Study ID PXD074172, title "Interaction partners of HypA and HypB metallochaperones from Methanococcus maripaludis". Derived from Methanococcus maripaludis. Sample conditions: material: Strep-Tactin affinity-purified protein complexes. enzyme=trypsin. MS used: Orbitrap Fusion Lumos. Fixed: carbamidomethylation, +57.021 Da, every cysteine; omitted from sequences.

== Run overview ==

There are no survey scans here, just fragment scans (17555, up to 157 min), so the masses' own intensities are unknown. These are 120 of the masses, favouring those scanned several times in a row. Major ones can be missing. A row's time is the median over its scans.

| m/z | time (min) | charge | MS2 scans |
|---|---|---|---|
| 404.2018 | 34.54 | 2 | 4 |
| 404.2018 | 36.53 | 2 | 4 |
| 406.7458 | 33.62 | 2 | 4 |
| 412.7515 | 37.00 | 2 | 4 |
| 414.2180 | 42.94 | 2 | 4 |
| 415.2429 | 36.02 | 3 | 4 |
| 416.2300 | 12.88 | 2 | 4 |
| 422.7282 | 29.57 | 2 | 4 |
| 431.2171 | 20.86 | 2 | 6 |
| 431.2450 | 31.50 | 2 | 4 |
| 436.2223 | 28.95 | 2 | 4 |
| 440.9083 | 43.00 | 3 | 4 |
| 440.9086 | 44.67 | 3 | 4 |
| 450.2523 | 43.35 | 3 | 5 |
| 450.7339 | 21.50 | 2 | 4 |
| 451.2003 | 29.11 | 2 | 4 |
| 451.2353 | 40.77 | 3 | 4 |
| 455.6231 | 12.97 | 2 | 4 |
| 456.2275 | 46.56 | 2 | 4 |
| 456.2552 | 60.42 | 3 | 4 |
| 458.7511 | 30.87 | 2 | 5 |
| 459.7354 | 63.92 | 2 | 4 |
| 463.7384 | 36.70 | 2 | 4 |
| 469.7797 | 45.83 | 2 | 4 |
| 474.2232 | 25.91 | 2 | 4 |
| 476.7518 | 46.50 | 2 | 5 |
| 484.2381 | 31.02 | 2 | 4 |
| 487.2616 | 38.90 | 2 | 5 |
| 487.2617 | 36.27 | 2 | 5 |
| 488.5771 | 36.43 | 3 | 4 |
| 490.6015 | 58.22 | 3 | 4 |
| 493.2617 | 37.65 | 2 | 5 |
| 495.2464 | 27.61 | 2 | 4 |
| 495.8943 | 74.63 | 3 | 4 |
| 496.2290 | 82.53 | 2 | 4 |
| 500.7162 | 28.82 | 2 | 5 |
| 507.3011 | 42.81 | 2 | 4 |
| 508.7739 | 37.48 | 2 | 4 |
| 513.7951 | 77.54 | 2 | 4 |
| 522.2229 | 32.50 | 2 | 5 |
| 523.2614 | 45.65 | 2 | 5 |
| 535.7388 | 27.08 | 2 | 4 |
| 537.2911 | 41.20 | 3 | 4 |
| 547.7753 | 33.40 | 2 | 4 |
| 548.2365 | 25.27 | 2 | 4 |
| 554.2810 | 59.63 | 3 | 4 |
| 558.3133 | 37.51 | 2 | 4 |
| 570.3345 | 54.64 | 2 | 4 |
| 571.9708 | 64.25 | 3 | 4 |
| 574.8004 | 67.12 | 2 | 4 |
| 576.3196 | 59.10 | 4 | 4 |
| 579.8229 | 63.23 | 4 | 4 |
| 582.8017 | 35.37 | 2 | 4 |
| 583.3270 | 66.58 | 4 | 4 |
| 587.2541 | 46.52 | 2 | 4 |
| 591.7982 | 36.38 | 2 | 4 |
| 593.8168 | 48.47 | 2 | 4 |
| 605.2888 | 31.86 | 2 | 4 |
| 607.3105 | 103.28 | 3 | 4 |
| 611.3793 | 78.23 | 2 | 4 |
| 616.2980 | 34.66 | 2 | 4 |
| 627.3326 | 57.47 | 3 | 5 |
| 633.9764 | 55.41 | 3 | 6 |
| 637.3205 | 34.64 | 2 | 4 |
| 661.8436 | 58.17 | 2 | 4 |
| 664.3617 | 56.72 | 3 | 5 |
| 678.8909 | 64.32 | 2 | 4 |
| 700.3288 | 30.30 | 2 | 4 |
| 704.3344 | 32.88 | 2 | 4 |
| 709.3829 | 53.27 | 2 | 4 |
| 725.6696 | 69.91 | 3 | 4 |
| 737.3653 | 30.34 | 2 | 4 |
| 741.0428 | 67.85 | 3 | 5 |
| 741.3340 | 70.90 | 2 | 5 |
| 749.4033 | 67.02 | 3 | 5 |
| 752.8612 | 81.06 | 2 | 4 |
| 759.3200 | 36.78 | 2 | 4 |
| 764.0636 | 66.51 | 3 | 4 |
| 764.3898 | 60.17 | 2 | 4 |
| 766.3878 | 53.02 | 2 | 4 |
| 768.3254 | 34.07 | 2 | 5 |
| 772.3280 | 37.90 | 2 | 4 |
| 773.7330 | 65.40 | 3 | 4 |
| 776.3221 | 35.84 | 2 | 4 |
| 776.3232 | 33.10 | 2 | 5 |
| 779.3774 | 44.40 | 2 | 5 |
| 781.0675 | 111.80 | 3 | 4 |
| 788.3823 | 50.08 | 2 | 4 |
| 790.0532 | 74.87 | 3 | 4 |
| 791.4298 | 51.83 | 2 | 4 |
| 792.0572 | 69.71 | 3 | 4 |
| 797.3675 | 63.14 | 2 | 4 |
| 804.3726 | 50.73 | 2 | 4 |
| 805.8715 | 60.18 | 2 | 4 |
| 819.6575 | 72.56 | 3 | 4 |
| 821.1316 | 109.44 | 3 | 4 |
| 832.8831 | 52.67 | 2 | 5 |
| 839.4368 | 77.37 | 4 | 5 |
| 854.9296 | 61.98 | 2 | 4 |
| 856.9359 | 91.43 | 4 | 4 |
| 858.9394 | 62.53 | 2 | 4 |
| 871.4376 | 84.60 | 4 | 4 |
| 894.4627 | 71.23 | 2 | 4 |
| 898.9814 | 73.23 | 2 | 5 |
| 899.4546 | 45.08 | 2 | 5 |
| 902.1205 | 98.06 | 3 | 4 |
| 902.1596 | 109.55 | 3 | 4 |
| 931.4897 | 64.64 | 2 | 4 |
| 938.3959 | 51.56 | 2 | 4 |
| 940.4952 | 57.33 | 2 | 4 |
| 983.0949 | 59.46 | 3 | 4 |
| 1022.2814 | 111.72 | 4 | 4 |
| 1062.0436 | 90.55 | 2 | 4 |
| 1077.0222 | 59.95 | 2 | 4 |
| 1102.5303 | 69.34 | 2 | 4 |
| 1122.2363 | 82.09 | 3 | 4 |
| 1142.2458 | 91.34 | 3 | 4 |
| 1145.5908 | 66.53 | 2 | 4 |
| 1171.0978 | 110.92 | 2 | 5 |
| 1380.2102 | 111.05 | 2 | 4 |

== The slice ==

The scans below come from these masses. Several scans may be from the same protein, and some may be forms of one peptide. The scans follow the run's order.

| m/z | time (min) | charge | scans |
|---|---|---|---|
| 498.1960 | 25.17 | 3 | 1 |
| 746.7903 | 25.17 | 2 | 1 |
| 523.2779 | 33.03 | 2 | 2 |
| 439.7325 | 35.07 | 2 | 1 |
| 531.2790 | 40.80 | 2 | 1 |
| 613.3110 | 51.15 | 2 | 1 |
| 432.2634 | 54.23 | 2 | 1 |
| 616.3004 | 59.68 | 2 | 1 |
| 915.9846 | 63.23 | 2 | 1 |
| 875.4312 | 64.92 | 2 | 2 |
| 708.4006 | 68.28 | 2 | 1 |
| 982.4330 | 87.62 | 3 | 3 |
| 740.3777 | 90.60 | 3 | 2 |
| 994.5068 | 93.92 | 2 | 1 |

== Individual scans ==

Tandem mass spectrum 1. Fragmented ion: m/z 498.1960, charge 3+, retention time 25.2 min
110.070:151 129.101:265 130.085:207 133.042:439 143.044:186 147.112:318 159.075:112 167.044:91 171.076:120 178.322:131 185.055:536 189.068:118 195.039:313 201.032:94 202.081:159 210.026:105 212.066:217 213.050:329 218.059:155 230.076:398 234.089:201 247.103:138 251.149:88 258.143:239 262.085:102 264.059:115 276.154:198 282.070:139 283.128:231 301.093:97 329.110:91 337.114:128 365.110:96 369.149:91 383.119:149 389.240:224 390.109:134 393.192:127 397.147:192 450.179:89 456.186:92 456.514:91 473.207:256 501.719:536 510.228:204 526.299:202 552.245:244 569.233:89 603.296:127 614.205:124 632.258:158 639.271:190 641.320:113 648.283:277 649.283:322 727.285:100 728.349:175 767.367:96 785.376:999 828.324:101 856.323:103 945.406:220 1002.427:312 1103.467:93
Best match: DNCTGCGSDHIEK
Confidence in the match: 0.99
Peak annotations: y7 = 785.38, y9++ = 501.72, immonium C(cam) = 133.04, b2 = 230.08, b2-NH3 = 213.05, y1 = 147.11, y9 = 1002.43, y1-H2O = 129.10, y8++ = 473.21, y10++ = 552.25, y2-H2O = 258.14, y3 = 389.24, y8 = 945.41, b2-H2O = 212.07, y1-NH3 = 130.09, y4 = 526.30, internal-CT-CO = 234.09, y2 = 276.15, internal-GSDH = 397.15, y6 = 728.35, a2 = 202.08, y11++ = 632.26, internal-GC = 218.06, immonium H = 110.07, b3 = 390.11, y7++ = 393.19, y5 = 641.32, internal-TG = 159.08, internal-CT = 262.09, y7-H2O = 767.37, y10 = 1103.47, internal-HI = 251.15

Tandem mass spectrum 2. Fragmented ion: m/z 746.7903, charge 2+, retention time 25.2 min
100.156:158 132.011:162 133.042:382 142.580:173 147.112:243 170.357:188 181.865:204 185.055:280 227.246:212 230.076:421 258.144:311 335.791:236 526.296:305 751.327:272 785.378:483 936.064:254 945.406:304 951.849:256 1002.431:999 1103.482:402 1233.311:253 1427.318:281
The same neutral mass as scan 1, in a different charge state and at about the same time. The peaks in common include that scan's b2, y1, y4, y7, y8, y9 and y10.
Best match: DNCTGCGSDHIEK
Confidence in the match: 0.99
Peak annotations: y9 = 1002.43, y7 = 785.38, b2 = 230.08, y10 = 1103.48, immonium C(cam) = 133.04, y2-H2O = 258.14, y4 = 526.30, y8 = 945.41, y1 = 147.11

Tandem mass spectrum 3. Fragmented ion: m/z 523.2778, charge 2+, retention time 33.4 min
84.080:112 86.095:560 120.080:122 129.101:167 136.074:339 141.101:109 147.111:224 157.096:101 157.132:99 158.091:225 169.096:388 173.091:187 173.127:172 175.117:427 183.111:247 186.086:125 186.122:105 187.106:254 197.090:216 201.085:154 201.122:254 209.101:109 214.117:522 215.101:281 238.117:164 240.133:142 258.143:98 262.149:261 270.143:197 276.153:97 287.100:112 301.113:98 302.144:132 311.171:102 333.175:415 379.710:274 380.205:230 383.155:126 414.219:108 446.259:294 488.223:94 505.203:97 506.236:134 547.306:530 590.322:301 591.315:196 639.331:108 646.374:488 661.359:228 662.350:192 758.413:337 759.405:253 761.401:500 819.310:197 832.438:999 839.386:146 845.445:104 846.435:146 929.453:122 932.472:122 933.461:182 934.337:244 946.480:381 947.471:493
Best match: VNADVTLGEK
Confidence in the match: 0.99
Peak annotations: y8 = 832.44, immonium L/I = 86.10, y5 = 547.31, b2 = 214.12, y7 = 761.40, y6 = 646.37, y3 = 333.18, y9 = 946.48, y4 = 446.26, y1 = 147.11, b2-NH3 = 197.09, y1-H2O = 129.10, b4-NH3 = 383.16, y9-NH3 = 929.45, immonium K-NH3 = 84.08, a2 = 186.12, internal-NAD = 301.11, y2-H2O = 258.14, y2 = 276.15

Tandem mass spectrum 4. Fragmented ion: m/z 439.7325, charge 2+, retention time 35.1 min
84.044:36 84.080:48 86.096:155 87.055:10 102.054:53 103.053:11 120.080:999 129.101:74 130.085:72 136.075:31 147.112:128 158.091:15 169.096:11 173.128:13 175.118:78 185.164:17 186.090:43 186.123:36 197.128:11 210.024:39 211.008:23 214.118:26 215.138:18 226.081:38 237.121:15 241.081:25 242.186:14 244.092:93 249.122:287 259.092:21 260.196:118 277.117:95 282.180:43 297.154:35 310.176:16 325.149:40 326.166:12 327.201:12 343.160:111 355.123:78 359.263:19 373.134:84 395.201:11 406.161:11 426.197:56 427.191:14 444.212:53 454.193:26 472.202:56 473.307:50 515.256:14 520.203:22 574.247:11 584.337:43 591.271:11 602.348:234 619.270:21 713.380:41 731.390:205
Best match: FEENVIK
Confidence in the match: 0.99
Peak annotations: immonium F = 120.08, a2 = 249.12, y5 = 602.35, y6 = 731.39, immonium L/I = 86.10, y1 = 147.11, y2 = 260.20, internal-ENV = 343.16, b2 = 277.12, internal-EN = 244.09, internal-EEN = 373.13, internal-EEN-H2O = 355.12, y1-H2O = 129.10, y1-NH3 = 130.09, internal-EENV = 472.20, immonium E = 102.05, y4 = 473.31, immonium K-NH3 = 84.08, y5-H2O = 584.34, y6-H2O = 713.38, internal-ENV-H2O = 325.15, internal-EN-H2O = 226.08, immonium E-H2O = 84.04, internal-NV-CO = 186.12, internal-NV = 214.12, internal-EE-H2O = 241.08, b4 = 520.20, internal-EE = 259.09, b5 = 619.27, y3 = 359.26, y2-H2O = 242.19, internal-NVI = 327.20, b3 = 406.16, a5 = 591.27, immonium N = 87.06

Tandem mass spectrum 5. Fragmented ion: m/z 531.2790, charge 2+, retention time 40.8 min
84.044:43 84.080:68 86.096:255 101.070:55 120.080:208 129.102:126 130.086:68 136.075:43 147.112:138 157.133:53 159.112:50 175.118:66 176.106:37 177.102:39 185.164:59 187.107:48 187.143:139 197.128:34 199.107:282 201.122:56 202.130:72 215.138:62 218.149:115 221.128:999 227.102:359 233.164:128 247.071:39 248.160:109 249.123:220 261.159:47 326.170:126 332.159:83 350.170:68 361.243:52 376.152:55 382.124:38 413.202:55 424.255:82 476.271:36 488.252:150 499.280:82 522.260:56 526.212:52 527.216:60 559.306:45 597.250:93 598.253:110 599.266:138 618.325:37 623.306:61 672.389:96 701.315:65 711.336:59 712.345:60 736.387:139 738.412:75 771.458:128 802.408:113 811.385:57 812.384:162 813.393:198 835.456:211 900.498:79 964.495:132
Best match: PEVLM(ox)DITK
Confidence in the match: 0.99
Peak annotations: b2 = 227.10, a2 = 199.11, immonium L/I = 86.10, y7 = 835.46, y6 = 736.39, y1 = 147.11, y8 = 964.50, y7-CH4SO = 771.46, b3 = 326.17, y1-H2O = 129.10, y2 = 248.16, y6-CH4SO = 672.39, prec-CH4SO++ = 499.28, y8-CH4SO = 900.50, y1-NH3 = 130.09, immonium K-NH3 = 84.08, b6 = 701.32, y5 = 623.31, internal-LM(ox)D = 376.15, y3 = 361.24, y5-CH4SO = 559.31, immonium E-H2O = 84.04, y4 = 476.27

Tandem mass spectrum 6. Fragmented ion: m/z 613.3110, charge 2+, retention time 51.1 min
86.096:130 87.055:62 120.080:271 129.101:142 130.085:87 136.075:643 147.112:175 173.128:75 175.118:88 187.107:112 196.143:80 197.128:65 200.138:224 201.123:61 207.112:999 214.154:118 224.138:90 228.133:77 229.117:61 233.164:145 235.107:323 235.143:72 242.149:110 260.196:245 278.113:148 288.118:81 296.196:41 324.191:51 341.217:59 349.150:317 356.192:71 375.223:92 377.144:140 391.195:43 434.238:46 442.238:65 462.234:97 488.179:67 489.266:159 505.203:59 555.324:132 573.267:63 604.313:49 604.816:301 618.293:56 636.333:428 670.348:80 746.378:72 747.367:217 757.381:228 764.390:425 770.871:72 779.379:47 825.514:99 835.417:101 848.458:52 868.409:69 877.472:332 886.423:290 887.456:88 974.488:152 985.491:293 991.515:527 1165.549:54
Best match: AYNLQFNDIK
Confidence in the match: 0.99
Peak annotations: a2 = 207.11, immonium Y = 136.08, y8 = 991.52, y5 = 636.33, y6 = 764.39, y7 = 877.47, b2 = 235.11, b3 = 349.15, immonium F = 120.08, y2 = 260.20, internal-NL-CO = 200.14, y6-NH3 = 747.37, y1 = 147.11, y4 = 489.27, y8-NH3 = 974.49, internal-YN = 278.11, y1-H2O = 129.10, internal-FND = 377.14, immonium L/I = 86.10, internal-LQ-CO = 214.15, internal-LQ = 242.15, b4 = 462.23, y3 = 375.22, y1-NH3 = 130.09, internal-NL = 228.13, y6-H2O = 746.38, internal-NLQ = 356.19, b5-NH3 = 573.27, immonium N = 87.06, internal-DI = 229.12, internal-DI-CO = 201.12, internal-QFND = 505.20, prec-H2O++ = 604.31, a4 = 434.24, internal-YNL = 391.20

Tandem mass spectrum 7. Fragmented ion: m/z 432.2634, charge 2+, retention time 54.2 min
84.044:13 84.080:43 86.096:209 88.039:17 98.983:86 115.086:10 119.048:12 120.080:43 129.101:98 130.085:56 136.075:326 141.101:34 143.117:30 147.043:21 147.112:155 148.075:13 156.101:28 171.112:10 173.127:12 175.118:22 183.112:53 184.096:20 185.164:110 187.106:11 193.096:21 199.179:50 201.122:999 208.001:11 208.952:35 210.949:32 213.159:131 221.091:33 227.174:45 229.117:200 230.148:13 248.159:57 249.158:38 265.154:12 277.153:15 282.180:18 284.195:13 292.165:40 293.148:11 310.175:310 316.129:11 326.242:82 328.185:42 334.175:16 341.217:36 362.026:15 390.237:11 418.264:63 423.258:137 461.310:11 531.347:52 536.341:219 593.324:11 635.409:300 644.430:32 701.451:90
Best match: DLVLLYK
Confidence in the match: 0.99
Peak annotations: a2 = 201.12, immonium Y = 136.08, y2 = 310.18, y5 = 635.41, y4 = 536.34, immonium L/I = 86.10, b2 = 229.12, y1 = 147.11, y3 = 423.26, internal-LV = 213.16, internal-LV-CO = 185.16, y1-H2O = 129.10, internal-LVL = 326.24, y1-NH3 = 130.09, internal-LL-CO = 199.18, internal-LL = 227.17, immonium K-NH3 = 84.08, b3 = 328.19, y2-H2O = 292.17, internal-LY-CO = 249.16, a1 = 88.04, internal-LY = 277.15, y2-NH3 = 293.15, internal-LLY = 390.24
Probably co-isolated: YGLLGITK, charge 2, m/z 432.76; its peaks: b2 = 221.09, y2 = 248.16, b3 = 334.18, y4 = 418.26, y5 = 531.35, y6 = 644.43, y7 = 701.45

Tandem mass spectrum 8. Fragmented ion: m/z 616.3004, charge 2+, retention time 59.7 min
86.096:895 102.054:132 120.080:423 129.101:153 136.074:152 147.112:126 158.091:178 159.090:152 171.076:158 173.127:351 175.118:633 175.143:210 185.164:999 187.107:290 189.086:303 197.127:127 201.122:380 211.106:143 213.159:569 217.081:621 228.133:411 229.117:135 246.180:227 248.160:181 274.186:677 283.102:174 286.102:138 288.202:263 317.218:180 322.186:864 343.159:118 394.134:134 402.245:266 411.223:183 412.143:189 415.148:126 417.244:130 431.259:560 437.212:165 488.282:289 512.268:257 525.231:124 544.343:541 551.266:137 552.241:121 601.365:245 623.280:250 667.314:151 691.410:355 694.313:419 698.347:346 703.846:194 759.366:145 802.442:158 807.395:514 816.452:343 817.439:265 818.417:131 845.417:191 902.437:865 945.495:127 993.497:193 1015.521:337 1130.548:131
Best match: TDIGFWTYTK
Confidence in the match: 0.99
Peak annotations: immonium L/I = 86.10, y7 = 902.44, b2 = 217.08, immonium F = 120.08, y5 = 698.35, y8 = 1015.52, a2 = 189.09, y4 = 512.27, y6 = 845.42, y3 = 411.22, y2 = 248.16, y1-H2O = 129.10, immonium Y = 136.07, immonium W = 159.09, y9 = 1130.55, y1 = 147.11, internal-WTYT = 552.24

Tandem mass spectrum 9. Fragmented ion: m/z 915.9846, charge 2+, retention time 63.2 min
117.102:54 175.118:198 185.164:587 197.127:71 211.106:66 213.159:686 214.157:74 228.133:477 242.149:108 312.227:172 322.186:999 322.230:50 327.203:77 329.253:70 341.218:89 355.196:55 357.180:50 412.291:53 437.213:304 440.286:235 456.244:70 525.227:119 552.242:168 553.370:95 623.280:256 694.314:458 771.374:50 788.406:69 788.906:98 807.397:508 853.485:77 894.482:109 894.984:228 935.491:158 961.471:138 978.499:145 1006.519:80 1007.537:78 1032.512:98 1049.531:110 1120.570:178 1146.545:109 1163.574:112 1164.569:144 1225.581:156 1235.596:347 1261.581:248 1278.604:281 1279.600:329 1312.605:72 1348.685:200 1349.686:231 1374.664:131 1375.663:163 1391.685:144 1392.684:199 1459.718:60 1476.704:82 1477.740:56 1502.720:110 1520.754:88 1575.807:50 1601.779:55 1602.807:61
Best match: VILEIDNARLAADDFR
Confidence in the match: 0.99
Peak annotations: y2 = 322.19, b2 = 213.16, a2 = 185.16, y7 = 807.40, y6 = 694.31, y3 = 437.21, y5 = 623.28, y1 = 175.12, y4 = 552.24, b9-NH3 = 1007.54, y14-NH3 = 1601.78

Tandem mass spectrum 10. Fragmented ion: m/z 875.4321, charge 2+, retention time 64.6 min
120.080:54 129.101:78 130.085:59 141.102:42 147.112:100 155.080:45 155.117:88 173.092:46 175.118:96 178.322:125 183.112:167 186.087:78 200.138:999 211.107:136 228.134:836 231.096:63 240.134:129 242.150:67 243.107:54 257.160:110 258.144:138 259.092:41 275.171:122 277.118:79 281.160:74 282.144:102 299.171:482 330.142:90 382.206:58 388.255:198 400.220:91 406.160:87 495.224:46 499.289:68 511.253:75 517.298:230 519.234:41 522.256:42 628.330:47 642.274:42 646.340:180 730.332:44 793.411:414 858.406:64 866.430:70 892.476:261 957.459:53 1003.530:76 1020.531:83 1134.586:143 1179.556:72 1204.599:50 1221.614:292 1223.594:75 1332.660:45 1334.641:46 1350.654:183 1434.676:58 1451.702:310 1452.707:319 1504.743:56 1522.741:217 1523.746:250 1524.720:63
Best match: NLATESNQVFEELQK
Confidence in the match: 0.99
Peak annotations: a2 = 200.14, b2 = 228.13, b3 = 299.17, y6 = 793.41, y12 M+1 = 1452.71, y12 = 1451.70, y10 = 1221.61, y7 = 892.48, y13 M+1 = 1523.75, y4 = 517.30, y13 = 1522.74, y3 = 388.26, y11 = 1350.65, y5 = 646.34, y9 = 1134.59, y2-NH3 = 258.14, b2-NH3 = 211.11, y2 = 275.17, y2-H2O = 257.16, b3-NH3 = 282.14, y1 = 147.11, b4 = 400.22, internal-SNQ = 330.14, internal-FEE = 406.16, y8 = 1020.53, internal-FE = 277.12, y1-H2O = 129.10, b5-H2O = 511.25, b3-H2O = 281.16, prec-H2O++ = 866.43, y4-H2O = 499.29, internal-LQ = 242.15, b8 = 858.41, internal-TE = 231.10, y1-NH3 = 130.09, y12-NH3 = 1434.68, b4-H2O = 382.21, y13-H2O = 1504.74, immonium F = 120.08, internal-NQ = 243.11, b9 = 957.46, y10-NH3 = 1204.60, y5-H2O = 628.33, internal-AT = 173.09, internal-AT-H2O = 155.08, y11-H2O = 1332.66, b7 = 730.33, internal-EE = 259.09

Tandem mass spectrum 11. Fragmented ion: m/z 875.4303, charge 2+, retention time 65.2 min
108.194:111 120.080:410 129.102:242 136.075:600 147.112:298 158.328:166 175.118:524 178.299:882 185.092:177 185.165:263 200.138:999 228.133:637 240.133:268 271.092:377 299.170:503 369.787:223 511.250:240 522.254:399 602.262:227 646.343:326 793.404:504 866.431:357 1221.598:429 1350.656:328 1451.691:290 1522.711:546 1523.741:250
The same precursor as scan 10. Recurring here: that scan's b3, y1, y5, y6, y10, y11, y12 and y13.
Best match: NLATESNQVFEELQK
Confidence in the match: 0.99
Peak annotations: a2 = 200.14, b2 = 228.13, y13 = 1522.71, y6 = 793.40, b3 = 299.17, y10 = 1221.60, immonium F = 120.08, prec-H2O++ = 866.43, y11 = 1350.66, y5 = 646.34, y1 = 147.11, y12 = 1451.69, y1-H2O = 129.10, b5-H2O = 511.25

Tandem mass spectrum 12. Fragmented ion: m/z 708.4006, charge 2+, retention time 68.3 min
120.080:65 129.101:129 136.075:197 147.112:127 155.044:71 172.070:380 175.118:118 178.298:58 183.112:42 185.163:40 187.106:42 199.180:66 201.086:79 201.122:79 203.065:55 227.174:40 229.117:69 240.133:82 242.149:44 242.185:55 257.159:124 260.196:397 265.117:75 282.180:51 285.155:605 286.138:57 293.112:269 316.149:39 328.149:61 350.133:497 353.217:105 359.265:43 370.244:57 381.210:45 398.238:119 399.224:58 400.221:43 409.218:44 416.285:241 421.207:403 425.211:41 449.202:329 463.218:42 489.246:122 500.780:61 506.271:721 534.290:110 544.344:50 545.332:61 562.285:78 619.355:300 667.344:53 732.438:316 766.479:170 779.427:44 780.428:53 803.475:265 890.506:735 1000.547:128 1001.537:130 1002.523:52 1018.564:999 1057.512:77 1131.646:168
Best match: GNLIQSAIIPSFR
Confidence in the match: 0.99
Peak annotations: y9 = 1018.56, y8 = 890.51, y4 = 506.27, b3 = 285.16, b2 = 172.07, y6 = 732.44, y5 = 619.36, y7 = 803.48, y10 = 1131.65, y9-NH3 = 1001.54, y9-H2O = 1000.55, a3 = 257.16, y4-NH3 = 489.25, b4 = 398.24, y1 = 175.12, b2-NH3 = 155.04, internal-LI-CO = 199.18, immonium F = 120.08, y9-H2O++ = 500.78, a4 = 370.24, b8-NH3 = 780.43, b7-NH3 = 667.34, b4-NH3 = 381.21, internal-IQ = 242.15, y3 = 409.22, internal-LI = 227.17

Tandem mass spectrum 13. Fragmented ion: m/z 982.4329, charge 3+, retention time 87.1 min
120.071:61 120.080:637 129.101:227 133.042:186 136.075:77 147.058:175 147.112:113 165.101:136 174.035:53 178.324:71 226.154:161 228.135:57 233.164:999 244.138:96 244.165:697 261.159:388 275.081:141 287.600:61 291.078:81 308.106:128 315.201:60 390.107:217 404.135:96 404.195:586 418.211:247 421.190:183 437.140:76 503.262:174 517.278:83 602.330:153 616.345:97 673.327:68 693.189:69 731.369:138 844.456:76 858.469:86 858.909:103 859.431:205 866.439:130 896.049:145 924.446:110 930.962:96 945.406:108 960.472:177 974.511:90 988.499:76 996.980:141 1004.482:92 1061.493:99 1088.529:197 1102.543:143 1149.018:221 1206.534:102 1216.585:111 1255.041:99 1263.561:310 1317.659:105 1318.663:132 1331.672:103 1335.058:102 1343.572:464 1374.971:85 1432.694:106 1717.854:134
Best match: none found

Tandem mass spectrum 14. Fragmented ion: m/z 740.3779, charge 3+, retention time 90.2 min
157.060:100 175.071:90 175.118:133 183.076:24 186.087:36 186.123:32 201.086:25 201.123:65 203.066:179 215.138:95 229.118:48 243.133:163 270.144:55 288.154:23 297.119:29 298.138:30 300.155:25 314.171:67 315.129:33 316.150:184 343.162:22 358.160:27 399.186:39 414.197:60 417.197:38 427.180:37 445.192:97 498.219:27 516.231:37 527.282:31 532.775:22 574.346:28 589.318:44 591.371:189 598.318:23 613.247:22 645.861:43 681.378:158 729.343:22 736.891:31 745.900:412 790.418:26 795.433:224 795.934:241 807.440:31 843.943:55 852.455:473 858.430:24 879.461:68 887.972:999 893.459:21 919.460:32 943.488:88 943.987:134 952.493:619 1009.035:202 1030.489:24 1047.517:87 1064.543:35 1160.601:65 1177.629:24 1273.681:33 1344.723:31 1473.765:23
Best match: SDLEANVEALIQETDFLRR
Confidence in the match: 0.99
Peak annotations: y15++ = 887.97, y16++ = 952.49, y14++ = 852.46, y12++ = 745.90, y13++ M+1 = 795.93, y13++ = 795.43, y17++ = 1009.04, y4 = 591.37, b3 = 316.15, b2 = 203.07, internal-LE = 243.13, y11++ = 681.38, y16-NH3++ = 943.99, y1 = 175.12, b4 = 445.19, internal-LE-CO = 215.14, a2 = 175.07, y16-H2O++ = 943.49, y8-NH3 = 1047.52, y15-NH3++ = 879.46, internal-LEA = 314.17, internal-DL-CO = 201.12, y9-NH3 = 1160.60, internal-EANV = 414.20, y14-NH3++ = 843.94, internal-DL = 229.12, y9++ = 589.32, y10++ = 645.86, a4 = 417.20, b4-H2O = 427.18, b5 = 516.23, internal-AN = 186.09, y8 = 1064.54, y10-NH3 = 1273.68, internal-EAN = 315.13, y7-NH3 = 919.46, y12-H2O++ = 736.89, y11-NH3 = 1344.72, y6 = 807.44, b3-H2O = 298.14, internal-EAN-H2O = 297.12, y4-NH3 = 574.35, internal-DLE = 358.16, b5-H2O = 498.22, y6-NH3 = 790.42, internal-VEA = 300.16, internal-EA = 201.09, y9 = 1177.63, internal-EA-H2O = 183.08, y12-NH3 = 1473.77, a3 = 288.15, y8++ = 532.78, internal-NVE = 343.16, b7 = 729.34, b6-NH3 = 613.25

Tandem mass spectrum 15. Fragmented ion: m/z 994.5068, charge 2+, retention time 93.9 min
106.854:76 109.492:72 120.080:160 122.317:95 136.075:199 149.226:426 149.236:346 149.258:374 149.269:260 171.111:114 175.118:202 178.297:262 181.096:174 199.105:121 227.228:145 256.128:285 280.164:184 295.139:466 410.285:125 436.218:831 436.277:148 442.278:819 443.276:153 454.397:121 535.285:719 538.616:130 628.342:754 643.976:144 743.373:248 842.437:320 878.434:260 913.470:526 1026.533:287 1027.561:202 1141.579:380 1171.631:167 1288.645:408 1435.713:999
Best match: none found

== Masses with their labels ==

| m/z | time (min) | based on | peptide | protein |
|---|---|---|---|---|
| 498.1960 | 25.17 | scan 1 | DNCTGCGSDHIEK | Ribonucleoside-triphosphate reductase (A0A7J9S1K7) |
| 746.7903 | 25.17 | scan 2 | DNCTGCGSDHIEK | Ribonucleoside-triphosphate reductase (A0A7J9S1K7) |
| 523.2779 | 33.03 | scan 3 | VNADVTLGEK | Ribonucleoside-triphosphate reductase (A0A7J9S1K7) |
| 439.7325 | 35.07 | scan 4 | FEENVIK | Uncharacterized protein (Q6M0D9) |
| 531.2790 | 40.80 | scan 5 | PEVLM(ox)DITK | Ribonucleoside-triphosphate reductase (A0A7J9S1K7) |
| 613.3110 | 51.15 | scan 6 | AYNLQFNDIK | Uncharacterized protein (Q6M0D9) |
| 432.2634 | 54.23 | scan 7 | DLVLLYK | Uncharacterized protein (Q6M0D9) |
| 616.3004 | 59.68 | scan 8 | TDIGFWTYTK | Ribonucleoside-triphosphate reductase (A0A7J9S1K7) |
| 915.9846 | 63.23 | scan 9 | VILEIDNARLAADDFR | - |
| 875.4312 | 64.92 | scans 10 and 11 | NLATESNQVFEELQK | Uncharacterized protein (Q6M0D9) |
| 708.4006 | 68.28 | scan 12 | GNLIQSAIIPSFR | Uncharacterized protein (Q6M0D9) |
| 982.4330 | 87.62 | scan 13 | unlabelled | - |
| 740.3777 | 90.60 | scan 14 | SDLEANVEALIQETDFLRR | - |
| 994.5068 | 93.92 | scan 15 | unlabelled | - |

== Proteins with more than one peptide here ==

- Scans 1, 2, 3, 5 and 8: 4 peptides of Ribonucleoside-triphosphate reductase (HNP97_001646, A0A7J9S1K7). These scans cover residues 648-657, 685-693, 698-707 and 724-736 of its 770 residues.
- Scans 4, 6, 7, 10, 11 and 12: 5 peptides of Uncharacterized protein (MMP0332, Q6M0D9). These scans cover residues 170-176, 178-184, 202-214, 250-264 and 403-412 of its 626 residues.